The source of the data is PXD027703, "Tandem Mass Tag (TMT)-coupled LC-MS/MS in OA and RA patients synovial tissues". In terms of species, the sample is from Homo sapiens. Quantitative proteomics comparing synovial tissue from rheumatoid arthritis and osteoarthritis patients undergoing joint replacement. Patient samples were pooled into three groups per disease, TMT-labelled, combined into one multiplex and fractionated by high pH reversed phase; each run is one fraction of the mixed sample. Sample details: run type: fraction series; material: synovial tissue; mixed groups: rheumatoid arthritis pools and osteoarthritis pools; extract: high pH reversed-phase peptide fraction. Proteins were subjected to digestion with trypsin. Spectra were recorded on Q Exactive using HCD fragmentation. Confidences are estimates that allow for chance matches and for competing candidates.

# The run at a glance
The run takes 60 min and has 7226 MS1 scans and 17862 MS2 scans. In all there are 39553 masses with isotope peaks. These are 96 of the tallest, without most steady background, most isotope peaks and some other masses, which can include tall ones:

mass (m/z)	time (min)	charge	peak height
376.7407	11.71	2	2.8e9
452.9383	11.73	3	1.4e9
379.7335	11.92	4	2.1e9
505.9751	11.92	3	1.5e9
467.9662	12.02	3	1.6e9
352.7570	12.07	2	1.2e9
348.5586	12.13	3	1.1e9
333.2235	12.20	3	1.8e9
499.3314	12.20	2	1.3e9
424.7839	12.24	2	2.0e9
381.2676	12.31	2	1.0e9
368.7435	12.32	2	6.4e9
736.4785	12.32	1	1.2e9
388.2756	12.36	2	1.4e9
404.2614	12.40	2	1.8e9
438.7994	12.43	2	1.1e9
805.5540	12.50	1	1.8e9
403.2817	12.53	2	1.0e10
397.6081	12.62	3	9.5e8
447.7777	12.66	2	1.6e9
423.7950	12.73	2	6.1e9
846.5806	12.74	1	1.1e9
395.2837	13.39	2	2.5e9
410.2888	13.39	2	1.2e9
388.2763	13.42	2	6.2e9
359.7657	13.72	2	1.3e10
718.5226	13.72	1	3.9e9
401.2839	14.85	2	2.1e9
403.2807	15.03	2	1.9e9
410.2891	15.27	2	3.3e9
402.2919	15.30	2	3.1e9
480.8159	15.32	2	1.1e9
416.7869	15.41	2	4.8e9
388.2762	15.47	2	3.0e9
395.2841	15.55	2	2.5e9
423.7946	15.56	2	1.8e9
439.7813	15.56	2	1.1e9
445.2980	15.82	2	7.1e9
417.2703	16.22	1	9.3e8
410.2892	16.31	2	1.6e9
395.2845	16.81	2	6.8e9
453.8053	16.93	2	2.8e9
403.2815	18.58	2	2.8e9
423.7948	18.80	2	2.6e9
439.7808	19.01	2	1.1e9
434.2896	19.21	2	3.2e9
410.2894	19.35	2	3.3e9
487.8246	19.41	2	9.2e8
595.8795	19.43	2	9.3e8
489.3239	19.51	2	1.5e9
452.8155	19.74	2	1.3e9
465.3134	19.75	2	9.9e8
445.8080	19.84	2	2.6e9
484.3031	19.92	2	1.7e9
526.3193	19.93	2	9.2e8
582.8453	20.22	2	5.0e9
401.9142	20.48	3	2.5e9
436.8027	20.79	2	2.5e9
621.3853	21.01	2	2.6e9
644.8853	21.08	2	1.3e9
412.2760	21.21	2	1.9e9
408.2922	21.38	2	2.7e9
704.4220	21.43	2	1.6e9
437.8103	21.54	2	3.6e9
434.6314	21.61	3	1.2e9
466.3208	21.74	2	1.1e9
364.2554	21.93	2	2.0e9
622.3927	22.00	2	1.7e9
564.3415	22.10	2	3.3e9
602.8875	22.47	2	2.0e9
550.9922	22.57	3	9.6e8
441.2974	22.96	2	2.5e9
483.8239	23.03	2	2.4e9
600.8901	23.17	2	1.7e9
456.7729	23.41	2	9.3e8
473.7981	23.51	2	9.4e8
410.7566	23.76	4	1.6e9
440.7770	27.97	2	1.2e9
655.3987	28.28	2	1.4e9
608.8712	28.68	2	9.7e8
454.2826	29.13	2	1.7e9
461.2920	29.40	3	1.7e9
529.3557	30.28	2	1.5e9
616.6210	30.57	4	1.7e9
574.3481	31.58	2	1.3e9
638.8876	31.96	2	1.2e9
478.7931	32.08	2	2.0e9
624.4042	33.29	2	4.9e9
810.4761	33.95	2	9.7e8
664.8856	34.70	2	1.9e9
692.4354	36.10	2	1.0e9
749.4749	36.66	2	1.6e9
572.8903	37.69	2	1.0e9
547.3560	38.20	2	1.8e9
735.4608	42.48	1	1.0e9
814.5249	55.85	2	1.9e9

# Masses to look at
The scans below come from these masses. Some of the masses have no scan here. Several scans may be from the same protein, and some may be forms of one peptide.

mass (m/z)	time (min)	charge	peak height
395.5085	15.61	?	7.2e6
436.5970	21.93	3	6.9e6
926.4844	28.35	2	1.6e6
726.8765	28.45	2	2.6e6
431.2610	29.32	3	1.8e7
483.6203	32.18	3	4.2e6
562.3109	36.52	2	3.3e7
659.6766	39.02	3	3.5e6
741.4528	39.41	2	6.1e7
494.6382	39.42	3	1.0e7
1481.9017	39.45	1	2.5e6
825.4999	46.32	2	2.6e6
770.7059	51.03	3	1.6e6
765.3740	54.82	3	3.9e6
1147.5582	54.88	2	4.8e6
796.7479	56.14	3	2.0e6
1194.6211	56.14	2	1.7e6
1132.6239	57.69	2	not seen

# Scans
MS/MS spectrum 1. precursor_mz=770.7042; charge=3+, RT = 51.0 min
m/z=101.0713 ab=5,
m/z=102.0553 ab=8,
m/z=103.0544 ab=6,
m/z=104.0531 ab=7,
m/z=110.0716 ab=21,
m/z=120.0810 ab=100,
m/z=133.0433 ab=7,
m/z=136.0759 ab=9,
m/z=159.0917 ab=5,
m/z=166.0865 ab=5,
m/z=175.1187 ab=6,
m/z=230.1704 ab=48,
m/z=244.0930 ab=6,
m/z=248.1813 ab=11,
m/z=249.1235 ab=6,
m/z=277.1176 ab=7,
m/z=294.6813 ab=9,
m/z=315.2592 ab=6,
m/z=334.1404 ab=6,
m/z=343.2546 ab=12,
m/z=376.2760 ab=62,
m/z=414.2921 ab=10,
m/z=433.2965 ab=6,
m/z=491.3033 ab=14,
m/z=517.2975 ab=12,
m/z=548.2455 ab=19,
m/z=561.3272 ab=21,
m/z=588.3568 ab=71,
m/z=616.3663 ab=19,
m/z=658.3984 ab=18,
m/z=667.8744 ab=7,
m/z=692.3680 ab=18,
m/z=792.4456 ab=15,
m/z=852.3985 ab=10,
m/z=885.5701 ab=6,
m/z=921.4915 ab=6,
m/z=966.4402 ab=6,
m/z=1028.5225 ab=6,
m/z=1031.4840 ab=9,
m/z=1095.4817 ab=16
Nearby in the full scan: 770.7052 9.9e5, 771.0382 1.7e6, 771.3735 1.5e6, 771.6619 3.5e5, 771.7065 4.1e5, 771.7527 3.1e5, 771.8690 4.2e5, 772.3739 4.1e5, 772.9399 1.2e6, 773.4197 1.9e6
Match: (+229.16)-IAM(+15.99)MC(+57.02)NEFFEGFPDK(+229.16), firm
Source protein: Protein S100-A4 (S100A4, P26447)
Annotation:
102.0553 → immonium E
104.0531 → immonium M
120.0810 → immonium F
133.0433 → immonium C(cam)
230.1704 → whole tag
244.0930 → internal NE
249.1235 → internal EF-CO
277.1176 → internal EF
294.6813 → y_3(2+)
315.2592 → a_1
334.1404 → internal FEG
343.2546 → b_1
376.2760 → y_1
414.2921 → b_2
491.3033 → y_2
561.3272 → b_3
588.3568 → y_3
692.3680 → b_4
792.4456 → y_5
852.3985 → b_5
921.4915 → y_6
966.4402 → b_6
1031.4840 → b_7-CH4SO
1095.4817 → b_7

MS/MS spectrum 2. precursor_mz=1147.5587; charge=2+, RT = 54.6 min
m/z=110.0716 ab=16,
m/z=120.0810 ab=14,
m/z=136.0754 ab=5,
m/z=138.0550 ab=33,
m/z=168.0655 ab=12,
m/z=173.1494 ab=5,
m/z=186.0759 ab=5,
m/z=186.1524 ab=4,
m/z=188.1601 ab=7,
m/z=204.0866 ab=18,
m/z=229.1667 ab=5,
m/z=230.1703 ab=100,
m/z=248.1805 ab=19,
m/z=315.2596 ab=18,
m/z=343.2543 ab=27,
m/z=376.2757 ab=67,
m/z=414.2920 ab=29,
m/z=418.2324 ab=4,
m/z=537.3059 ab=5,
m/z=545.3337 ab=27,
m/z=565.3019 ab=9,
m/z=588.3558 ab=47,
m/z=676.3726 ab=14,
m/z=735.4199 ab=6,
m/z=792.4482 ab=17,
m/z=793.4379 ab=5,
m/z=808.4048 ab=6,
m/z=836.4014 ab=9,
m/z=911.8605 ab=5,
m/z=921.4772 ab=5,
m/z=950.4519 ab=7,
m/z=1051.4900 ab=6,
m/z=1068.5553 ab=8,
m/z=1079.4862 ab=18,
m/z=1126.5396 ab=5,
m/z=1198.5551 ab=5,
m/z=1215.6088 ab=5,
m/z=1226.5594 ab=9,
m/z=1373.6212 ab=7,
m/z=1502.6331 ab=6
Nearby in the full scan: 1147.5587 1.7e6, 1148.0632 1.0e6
Relative to scan 1, this peptide measures about 15.99 Da lighter. The peaks in common include that scan's b_1, b_2, y_1, y_3, y_5 and y_6. Shifted by that mass: that scan's b_3 to 545.3337, b_4 to 676.3726, b_5 to 836.4014, b_6 to 950.4519, b_7 to 1079.4862.
Match: (+229.16)-IAMMC(+57.02)NEFFEGFPDK(+229.16), firm
Source protein: Protein S100-A4 (S100A4, P26447)
Annotation:
120.0810 → immonium F
230.1703 → whole tag
315.2596 → a_1
343.2543 → b_1
376.2757 → y_1
414.2920 → b_2
545.3337 → b_3
588.3558 → y_3
676.3726 → b_4
735.4199 → y_4
792.4482 → y_5
808.4048 → a_5
836.4014 → b_5
921.4772 → y_6
950.4519 → b_6
1051.4900 → a_7
1068.5553 → y_7
1079.4862 → b_7
1198.5551 → a_8
1215.6088 → y_8
1226.5594 → b_8
1373.6212 → b_9

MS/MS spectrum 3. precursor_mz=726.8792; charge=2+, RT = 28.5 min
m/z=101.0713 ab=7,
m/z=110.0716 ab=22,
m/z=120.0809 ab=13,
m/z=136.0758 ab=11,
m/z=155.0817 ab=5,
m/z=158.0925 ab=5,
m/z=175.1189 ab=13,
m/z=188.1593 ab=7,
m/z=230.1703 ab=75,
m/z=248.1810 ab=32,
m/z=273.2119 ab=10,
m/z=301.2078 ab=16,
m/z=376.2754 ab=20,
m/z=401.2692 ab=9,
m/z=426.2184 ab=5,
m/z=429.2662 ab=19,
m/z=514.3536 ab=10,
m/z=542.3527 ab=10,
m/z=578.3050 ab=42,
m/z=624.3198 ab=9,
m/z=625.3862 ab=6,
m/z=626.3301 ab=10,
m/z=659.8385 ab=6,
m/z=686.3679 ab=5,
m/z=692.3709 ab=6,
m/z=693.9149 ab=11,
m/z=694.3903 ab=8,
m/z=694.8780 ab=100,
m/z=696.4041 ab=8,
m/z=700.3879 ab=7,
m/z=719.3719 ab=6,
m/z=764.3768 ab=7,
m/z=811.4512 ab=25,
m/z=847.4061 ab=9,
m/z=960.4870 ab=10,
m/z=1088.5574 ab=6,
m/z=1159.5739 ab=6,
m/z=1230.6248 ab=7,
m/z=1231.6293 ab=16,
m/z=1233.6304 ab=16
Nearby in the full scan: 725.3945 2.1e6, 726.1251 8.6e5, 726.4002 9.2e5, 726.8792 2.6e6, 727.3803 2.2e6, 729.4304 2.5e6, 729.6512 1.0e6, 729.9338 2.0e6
Match: (+229.16)-AQLM(+15.99)ADFQAGR, firm
Source protein: Plectin (PLEC, Q15149)
Annotation:
101.0713 → immonium Q
120.0809 → immonium F
158.0925 → y_1-NH3
175.1189 → y_1
230.1703 → whole tag
273.2119 → a_1
301.2078 → b_1
401.2692 → a_2
429.2662 → b_2
514.3536 → a_3
542.3527 → b_3
578.3050 → y_5
625.3862 → b_4-CH4SO
694.8780 → prec-CH4SO(2+)
764.3768 → y_7
811.4512 → b_6-CH4SO
847.4061 → y_8-CH4SO
960.4870 → y_9-CH4SO

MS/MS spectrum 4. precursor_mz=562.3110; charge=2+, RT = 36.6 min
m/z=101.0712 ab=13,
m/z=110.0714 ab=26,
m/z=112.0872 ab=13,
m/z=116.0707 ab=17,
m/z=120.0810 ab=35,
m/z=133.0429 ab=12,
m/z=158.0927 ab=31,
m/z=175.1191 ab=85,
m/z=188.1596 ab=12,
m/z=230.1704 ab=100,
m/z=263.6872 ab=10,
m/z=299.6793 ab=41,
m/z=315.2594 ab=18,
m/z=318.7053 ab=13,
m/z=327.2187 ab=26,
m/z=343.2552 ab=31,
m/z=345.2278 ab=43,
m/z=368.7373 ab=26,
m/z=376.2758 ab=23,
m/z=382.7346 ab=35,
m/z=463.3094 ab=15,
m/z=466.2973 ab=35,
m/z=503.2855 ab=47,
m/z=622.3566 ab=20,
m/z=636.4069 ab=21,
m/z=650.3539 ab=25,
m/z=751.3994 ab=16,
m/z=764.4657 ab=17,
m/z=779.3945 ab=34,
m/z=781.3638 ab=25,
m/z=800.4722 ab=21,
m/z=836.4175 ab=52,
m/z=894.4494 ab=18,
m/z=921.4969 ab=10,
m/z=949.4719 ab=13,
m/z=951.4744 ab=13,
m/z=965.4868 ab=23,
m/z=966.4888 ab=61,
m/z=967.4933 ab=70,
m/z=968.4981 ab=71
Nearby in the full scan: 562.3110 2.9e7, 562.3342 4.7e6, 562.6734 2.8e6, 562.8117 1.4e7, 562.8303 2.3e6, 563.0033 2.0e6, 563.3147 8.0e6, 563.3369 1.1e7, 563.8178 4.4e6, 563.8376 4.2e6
Match: (+229.16)-LC(+57.02)FEGLR, firm
Source protein: Plectin (PLEC, Q15149)
Annotation:
112.0872 → immonium R-NH3
120.0810 → immonium F
133.0429 → immonium C(cam)
158.0927 → y_1-NH3
175.1191 → y_1
230.1704 → whole tag
315.2594 → a_1
343.2552 → b_1
345.2278 → y_3
503.2855 → b_2
622.3566 → a_3
650.3539 → b_3
751.3994 → a_4
779.3945 → b_4
781.3638 → y_6
836.4175 → b_5

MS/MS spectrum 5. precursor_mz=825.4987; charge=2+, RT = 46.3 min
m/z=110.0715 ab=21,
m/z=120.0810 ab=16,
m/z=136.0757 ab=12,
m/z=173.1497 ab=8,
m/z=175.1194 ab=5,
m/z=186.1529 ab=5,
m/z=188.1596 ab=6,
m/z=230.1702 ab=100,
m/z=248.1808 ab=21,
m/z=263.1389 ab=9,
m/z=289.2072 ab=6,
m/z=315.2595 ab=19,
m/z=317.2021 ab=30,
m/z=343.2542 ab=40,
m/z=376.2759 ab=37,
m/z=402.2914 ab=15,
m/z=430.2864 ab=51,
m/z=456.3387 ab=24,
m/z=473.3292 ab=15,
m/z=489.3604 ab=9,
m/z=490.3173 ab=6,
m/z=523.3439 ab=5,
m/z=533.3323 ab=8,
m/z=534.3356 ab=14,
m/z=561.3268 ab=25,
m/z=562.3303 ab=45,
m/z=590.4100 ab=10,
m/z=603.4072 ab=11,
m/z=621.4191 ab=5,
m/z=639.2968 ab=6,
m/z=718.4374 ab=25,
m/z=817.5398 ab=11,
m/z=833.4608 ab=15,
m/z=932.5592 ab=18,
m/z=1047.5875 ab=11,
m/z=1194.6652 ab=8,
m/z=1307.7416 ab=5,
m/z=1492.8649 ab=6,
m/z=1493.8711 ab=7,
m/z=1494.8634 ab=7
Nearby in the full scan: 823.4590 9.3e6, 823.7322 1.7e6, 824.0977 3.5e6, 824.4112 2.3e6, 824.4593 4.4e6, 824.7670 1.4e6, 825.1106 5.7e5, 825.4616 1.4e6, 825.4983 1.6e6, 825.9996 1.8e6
Match: (+229.16)-LLFN(+0.98)DVQTLK(+229.16), firm
Source protein: Plectin (PLEC, Q15149)
Annotation:
120.0810 → immonium F
230.1702 → whole tag
315.2595 → a_1
343.2542 → b_1
376.2759 → y_1
456.3387 → b_2
489.3604 → y_2
590.4100 → y_3
603.4072 → b_3
718.4374 → b_4
817.5398 → y_5
833.4608 → b_5
932.5592 → y_6
1047.5875 → y_7
1194.6652 → y_8
1307.7416 → y_9

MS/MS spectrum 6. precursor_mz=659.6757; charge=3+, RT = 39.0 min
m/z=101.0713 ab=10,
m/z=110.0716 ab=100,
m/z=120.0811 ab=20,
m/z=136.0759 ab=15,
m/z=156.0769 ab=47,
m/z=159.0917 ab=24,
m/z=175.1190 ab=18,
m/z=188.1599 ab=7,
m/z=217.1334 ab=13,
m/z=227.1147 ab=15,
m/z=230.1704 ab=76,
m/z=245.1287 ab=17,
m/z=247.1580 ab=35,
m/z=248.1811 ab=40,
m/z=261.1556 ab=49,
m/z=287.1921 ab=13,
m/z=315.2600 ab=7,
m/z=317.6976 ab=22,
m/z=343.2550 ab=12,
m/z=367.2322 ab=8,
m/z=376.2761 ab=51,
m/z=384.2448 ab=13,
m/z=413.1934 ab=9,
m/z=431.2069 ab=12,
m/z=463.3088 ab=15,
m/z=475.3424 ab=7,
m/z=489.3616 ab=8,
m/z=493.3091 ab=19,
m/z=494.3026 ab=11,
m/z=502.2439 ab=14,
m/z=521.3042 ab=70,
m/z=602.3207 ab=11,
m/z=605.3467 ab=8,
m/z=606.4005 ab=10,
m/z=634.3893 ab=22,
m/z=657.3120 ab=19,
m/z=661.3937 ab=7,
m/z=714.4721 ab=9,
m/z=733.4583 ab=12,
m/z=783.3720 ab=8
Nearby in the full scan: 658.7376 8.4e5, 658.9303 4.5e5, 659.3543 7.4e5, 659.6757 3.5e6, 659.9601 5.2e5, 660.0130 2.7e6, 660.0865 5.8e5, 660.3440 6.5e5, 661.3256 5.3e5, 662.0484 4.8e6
Match: (+229.16)-GPHLVQSDGTVPFWAH, firm
Source protein: Protein ERGIC-53 (LMAN1, P49257)
Annotation:
101.0713 → immonium Q
110.0716 → immonium H
120.0811 → immonium F
156.0769 → y_1
159.0917 → immonium W
217.1334 → internal PF-CO
227.1147 → y_2
230.1704 → whole tag
245.1287 → internal PF
261.1556 → b_3(2+)
287.1921 → b_1
317.6976 → b_4(2+)
367.2322 → b_5(2+)
384.2448 → b_2
413.1934 → y_3
431.2069 → internal PFW
493.3091 → a_3
502.2439 → internal PFWA
521.3042 → b_3
602.3207 → b_10-H2O(2+)
634.3893 → b_4
657.3120 → y_5
733.4583 → b_5

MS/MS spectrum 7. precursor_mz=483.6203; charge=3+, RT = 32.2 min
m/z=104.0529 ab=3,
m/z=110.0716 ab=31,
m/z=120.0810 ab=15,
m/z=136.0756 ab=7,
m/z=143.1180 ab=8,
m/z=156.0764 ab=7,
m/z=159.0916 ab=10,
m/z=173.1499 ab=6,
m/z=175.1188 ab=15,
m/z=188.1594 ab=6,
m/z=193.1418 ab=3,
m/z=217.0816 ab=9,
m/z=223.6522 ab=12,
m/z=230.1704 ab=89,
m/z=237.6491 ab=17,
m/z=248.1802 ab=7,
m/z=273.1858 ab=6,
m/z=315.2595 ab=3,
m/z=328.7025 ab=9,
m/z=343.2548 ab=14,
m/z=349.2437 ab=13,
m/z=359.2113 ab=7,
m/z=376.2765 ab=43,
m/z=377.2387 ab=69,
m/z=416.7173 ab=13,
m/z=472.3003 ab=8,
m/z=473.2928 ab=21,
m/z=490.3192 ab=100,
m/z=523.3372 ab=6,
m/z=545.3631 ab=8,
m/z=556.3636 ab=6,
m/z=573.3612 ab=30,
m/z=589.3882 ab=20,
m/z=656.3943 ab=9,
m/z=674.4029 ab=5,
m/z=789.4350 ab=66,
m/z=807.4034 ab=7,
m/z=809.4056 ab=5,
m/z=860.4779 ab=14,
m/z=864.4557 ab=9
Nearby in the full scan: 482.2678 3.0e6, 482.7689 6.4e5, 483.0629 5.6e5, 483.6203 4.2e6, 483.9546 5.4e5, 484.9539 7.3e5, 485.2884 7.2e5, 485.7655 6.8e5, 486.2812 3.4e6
Match: (+229.16)-FPVTDAVNK(+229.16), firm
Source protein: Plectin (PLEC, Q15149)
Annotation:
120.0810 → immonium F
217.0816 → internal TD
230.1704 → whole tag
349.2437 → a_1
376.2765 → y_1
377.2387 → b_1
473.2928 → y_2-NH3
490.3192 → y_2
545.3631 → a_3
573.3612 → b_3
589.3882 → y_3
656.3943 → b_4-H2O
674.4029 → b_4
789.4350 → b_5
860.4779 → b_6

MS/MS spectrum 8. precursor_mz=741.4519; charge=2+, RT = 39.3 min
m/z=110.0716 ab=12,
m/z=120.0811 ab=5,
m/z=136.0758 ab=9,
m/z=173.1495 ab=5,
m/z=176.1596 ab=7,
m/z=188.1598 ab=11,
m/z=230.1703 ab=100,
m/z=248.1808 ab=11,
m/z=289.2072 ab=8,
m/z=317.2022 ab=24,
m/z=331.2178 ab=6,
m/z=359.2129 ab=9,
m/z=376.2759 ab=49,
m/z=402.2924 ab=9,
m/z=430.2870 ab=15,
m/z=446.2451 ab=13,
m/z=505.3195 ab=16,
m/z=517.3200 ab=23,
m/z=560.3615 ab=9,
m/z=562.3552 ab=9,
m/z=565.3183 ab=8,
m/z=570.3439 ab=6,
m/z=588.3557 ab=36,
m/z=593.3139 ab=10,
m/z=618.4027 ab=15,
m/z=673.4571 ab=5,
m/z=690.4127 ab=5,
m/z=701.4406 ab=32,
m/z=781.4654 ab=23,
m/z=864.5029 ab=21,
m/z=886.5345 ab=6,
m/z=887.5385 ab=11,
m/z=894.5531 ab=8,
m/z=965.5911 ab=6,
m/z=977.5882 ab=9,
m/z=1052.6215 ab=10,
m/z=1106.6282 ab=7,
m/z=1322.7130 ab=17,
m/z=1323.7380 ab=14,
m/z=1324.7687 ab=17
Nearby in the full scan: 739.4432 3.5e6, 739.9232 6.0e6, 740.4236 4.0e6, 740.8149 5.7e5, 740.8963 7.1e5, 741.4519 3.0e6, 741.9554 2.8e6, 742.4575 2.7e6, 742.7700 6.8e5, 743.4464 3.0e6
Match: (+229.16)-SLSAIYLEK(+229.16), firm
Source protein: Plectin (PLEC, Q15149)
Annotation:
136.0758 → immonium Y
230.1703 → whole tag
289.2072 → a_1
317.2022 → b_1
376.2759 → y_1
402.2924 → a_2
430.2870 → b_2
505.3195 → y_2
517.3200 → b_3
560.3615 → a_4
570.3439 → b_4-H2O
588.3557 → b_4
618.4027 → y_3
701.4406 → b_5
781.4654 → y_4
864.5029 → b_6
894.5531 → y_5
965.5911 → y_6
977.5882 → b_7
1052.6215 → y_7
1106.6282 → b_8

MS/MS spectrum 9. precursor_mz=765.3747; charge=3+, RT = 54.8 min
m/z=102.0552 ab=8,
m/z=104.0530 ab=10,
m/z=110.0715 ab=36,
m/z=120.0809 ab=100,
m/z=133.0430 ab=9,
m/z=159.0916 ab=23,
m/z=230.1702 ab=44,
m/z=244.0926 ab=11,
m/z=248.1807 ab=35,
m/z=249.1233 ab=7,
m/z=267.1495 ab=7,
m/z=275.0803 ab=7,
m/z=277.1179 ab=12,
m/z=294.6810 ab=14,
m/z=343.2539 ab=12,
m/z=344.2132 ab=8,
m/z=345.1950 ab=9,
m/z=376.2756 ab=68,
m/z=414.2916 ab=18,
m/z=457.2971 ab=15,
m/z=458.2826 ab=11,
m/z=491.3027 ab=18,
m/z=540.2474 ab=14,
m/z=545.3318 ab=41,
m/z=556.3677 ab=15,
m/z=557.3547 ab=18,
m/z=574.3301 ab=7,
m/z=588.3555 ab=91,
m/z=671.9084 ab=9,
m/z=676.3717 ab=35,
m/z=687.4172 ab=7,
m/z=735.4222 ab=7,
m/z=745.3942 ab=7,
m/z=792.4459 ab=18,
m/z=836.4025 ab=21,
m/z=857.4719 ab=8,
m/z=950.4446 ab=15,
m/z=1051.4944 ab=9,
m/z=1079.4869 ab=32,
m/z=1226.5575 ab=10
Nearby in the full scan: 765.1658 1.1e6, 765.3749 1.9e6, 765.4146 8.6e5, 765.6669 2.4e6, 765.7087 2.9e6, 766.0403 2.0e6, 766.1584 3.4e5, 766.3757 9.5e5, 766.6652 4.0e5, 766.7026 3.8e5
The same neutral mass as scan 2, in a different charge state and at about the same time. Recurring here: scan 2's b_5, b_6, b_7, b_8, y_1, y_3, y_4 and y_5.
Match: (+229.16)-IAMMC(+57.02)NEFFEGFPDK(+229.16), firm
Source protein: Protein S100-A4 (S100A4, P26447)
Annotation:
102.0552 → immonium E
104.0530 → immonium M
120.0809 → immonium F
133.0430 → immonium C(cam)
230.1702 → whole tag
244.0926 → internal NE
249.1233 → internal EF-CO
275.0803 → internal C(+57.02)N
277.1179 → internal EF
294.6810 → y_3(2+)
343.2539 → b_1
376.2756 → y_1
414.2916 → b_2
491.3027 → y_2
545.3318 → b_3
588.3555 → y_3
676.3717 → b_4
735.4222 → y_4
792.4459 → y_5
836.4025 → b_5
950.4446 → b_6
1051.4944 → a_7
1079.4869 → b_7
1226.5575 → b_8

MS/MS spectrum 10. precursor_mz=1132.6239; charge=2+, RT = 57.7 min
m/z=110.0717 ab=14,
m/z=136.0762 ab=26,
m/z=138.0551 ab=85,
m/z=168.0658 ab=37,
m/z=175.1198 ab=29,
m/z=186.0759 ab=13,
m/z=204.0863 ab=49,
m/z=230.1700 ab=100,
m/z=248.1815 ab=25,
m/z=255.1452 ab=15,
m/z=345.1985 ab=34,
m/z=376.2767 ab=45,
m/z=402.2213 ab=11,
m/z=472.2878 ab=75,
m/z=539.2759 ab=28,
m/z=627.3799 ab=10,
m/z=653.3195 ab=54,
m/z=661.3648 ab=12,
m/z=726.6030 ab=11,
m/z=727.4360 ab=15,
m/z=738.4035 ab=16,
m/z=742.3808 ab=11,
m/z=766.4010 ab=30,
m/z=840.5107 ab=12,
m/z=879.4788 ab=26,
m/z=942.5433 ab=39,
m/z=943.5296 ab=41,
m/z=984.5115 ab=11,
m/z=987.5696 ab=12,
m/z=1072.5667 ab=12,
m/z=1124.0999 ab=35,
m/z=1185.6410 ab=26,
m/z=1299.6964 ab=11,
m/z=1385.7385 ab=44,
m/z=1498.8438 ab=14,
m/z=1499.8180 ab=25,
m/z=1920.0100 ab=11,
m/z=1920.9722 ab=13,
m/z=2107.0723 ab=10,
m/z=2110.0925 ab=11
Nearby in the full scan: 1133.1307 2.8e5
Match: (+229.16)-DGHNLISLLEVLSGDSLPR, firm
Source protein: Plectin (PLEC, Q15149)
Annotation:
110.0717 → immonium H
175.1198 → y_1
230.1700 → whole tag
255.1452 → y_2-NH3
345.1985 → b_1
402.2213 → b_2
472.2878 → y_4
539.2759 → b_3
653.3195 → b_4
661.3648 → b_10(2+)
738.4035 → a_5
766.4010 → b_5
879.4788 → b_6
943.5296 → y_9
1072.5667 → y_10
1124.0999 → prec-NH3(2+)
1185.6410 → y_11
1385.7385 → y_13
1498.8438 → y_14

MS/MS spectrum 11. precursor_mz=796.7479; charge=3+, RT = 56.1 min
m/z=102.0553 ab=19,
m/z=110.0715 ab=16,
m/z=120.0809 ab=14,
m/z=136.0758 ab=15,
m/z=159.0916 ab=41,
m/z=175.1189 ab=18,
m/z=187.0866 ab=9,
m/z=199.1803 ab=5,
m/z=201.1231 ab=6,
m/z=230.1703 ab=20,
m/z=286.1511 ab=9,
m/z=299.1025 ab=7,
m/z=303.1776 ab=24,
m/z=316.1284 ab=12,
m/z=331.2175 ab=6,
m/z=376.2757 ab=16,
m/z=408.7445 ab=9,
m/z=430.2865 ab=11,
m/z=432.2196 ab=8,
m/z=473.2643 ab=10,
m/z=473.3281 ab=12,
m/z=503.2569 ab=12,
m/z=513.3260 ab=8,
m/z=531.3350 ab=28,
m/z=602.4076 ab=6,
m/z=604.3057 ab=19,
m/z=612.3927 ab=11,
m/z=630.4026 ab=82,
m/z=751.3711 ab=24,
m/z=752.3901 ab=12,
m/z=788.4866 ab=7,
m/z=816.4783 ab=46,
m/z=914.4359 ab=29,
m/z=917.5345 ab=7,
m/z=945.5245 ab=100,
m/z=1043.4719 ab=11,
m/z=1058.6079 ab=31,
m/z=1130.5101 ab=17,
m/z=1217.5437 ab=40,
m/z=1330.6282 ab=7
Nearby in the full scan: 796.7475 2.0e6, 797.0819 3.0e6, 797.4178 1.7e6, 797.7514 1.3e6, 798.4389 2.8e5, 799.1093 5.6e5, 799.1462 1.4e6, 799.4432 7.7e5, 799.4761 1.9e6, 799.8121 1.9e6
Match: (+229.16)-TVTVWELISSEYFTAEQR, firm
Source protein: Plectin (PLEC, Q15149)
Annotation:
102.0553 → immonium E
120.0809 → immonium F
136.0758 → immonium Y
159.0916 → immonium W
175.1189 → y_1
201.1231 → internal VT
230.1703 → whole tag
286.1511 → y_2-NH3
303.1776 → y_2
316.1284 → internal WE
331.2175 → b_1
430.2865 → b_2
432.2196 → y_3
503.2569 → y_4
513.3260 → b_3-H2O
531.3350 → b_3
602.4076 → a_4
604.3057 → y_5
612.3927 → b_4-H2O
630.4026 → b_4
751.3711 → y_6
788.4866 → a_5
816.4783 → b_5
914.4359 → y_7
917.5345 → a_6
945.5245 → b_6
1043.4719 → y_8
1058.6079 → b_7
1130.5101 → y_9
1217.5437 → y_10
1330.6282 → y_11

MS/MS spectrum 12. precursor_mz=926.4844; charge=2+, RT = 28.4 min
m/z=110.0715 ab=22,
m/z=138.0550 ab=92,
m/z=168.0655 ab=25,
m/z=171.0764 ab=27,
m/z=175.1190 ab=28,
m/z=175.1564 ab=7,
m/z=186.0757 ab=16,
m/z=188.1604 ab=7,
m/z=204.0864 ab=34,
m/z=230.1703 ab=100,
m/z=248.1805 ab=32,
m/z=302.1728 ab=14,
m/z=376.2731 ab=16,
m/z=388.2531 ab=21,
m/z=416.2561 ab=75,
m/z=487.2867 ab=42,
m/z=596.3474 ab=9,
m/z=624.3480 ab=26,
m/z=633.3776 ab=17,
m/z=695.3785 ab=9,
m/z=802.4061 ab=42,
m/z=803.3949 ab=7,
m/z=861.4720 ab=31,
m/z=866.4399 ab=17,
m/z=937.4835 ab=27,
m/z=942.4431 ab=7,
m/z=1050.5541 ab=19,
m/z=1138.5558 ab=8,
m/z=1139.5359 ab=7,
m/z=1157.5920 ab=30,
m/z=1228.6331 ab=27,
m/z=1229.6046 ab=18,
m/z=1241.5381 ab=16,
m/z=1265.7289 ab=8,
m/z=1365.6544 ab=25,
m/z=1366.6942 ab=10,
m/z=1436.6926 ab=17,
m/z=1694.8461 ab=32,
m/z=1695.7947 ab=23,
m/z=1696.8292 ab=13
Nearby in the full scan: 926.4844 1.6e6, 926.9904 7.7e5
Match: (+229.16)-WAHAGNAIPSSDQIR, firm
Source protein: Protein ERGIC-53 (LMAN1, P49257)
Annotation:
110.0715 → immonium H
175.1190 → y_1
230.1703 → whole tag
388.2531 → a_1
416.2561 → b_1
487.2867 → b_2
596.3474 → a_3
624.3480 → b_3
695.3785 → b_4
802.4061 → y_7
866.4399 → b_6
937.4835 → b_7
1050.5541 → b_8
1157.5920 → y_11
1228.6331 → y_12
1436.6926 → b_12

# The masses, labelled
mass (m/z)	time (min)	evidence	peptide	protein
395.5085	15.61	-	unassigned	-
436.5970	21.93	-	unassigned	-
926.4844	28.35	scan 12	(+229.16)-WAHAGNAIPSSDQIR	LMAN1
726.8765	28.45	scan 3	(+229.16)-AQLM(+15.99)ADFQAGR	PLEC
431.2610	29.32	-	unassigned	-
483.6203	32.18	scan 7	(+229.16)-FPVTDAVNK(+229.16)	PLEC
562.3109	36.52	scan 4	(+229.16)-LC(+57.02)FEGLR	PLEC
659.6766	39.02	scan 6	(+229.16)-GPHLVQSDGTVPFWAH	LMAN1
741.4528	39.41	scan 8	(+229.16)-SLSAIYLEK(+229.16)	PLEC
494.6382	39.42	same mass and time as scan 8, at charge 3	(+229.16)-SLSAIYLEK(+229.16)	PLEC
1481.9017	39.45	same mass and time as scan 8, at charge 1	(+229.16)-SLSAIYLEK(+229.16)	PLEC
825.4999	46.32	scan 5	(+229.16)-LLFN(+0.98)DVQTLK(+229.16)	PLEC
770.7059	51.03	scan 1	(+229.16)-IAM(+15.99)MC(+57.02)NEFFEGFPDK(+229.16)	S100A4
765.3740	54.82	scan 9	(+229.16)-IAMMC(+57.02)NEFFEGFPDK(+229.16)	S100A4
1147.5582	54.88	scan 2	(+229.16)-IAMMC(+57.02)NEFFEGFPDK(+229.16)	S100A4
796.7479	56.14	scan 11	(+229.16)-TVTVWELISSEYFTAEQR	PLEC
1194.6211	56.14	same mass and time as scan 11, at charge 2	(+229.16)-TVTVWELISSEYFTAEQR	PLEC
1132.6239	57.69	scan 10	(+229.16)-DGHNLISLLEVLSGDSLPR	PLEC

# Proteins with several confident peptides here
- Scans 3, 4, 5, 7, 8, 10 and 11: 7 peptides of Plectin (PLEC, Q15149). These scans cover residues 209-227, 588-597, 1216-1224, 3109-3115, 3387-3404, 3739-3749 and 4467-4475 of its 4684 residues.
- Scans 6 and 12: 2 peptides of Protein ERGIC-53 (LMAN1, P49257). These scans cover residues 54-81 of its 510 residues.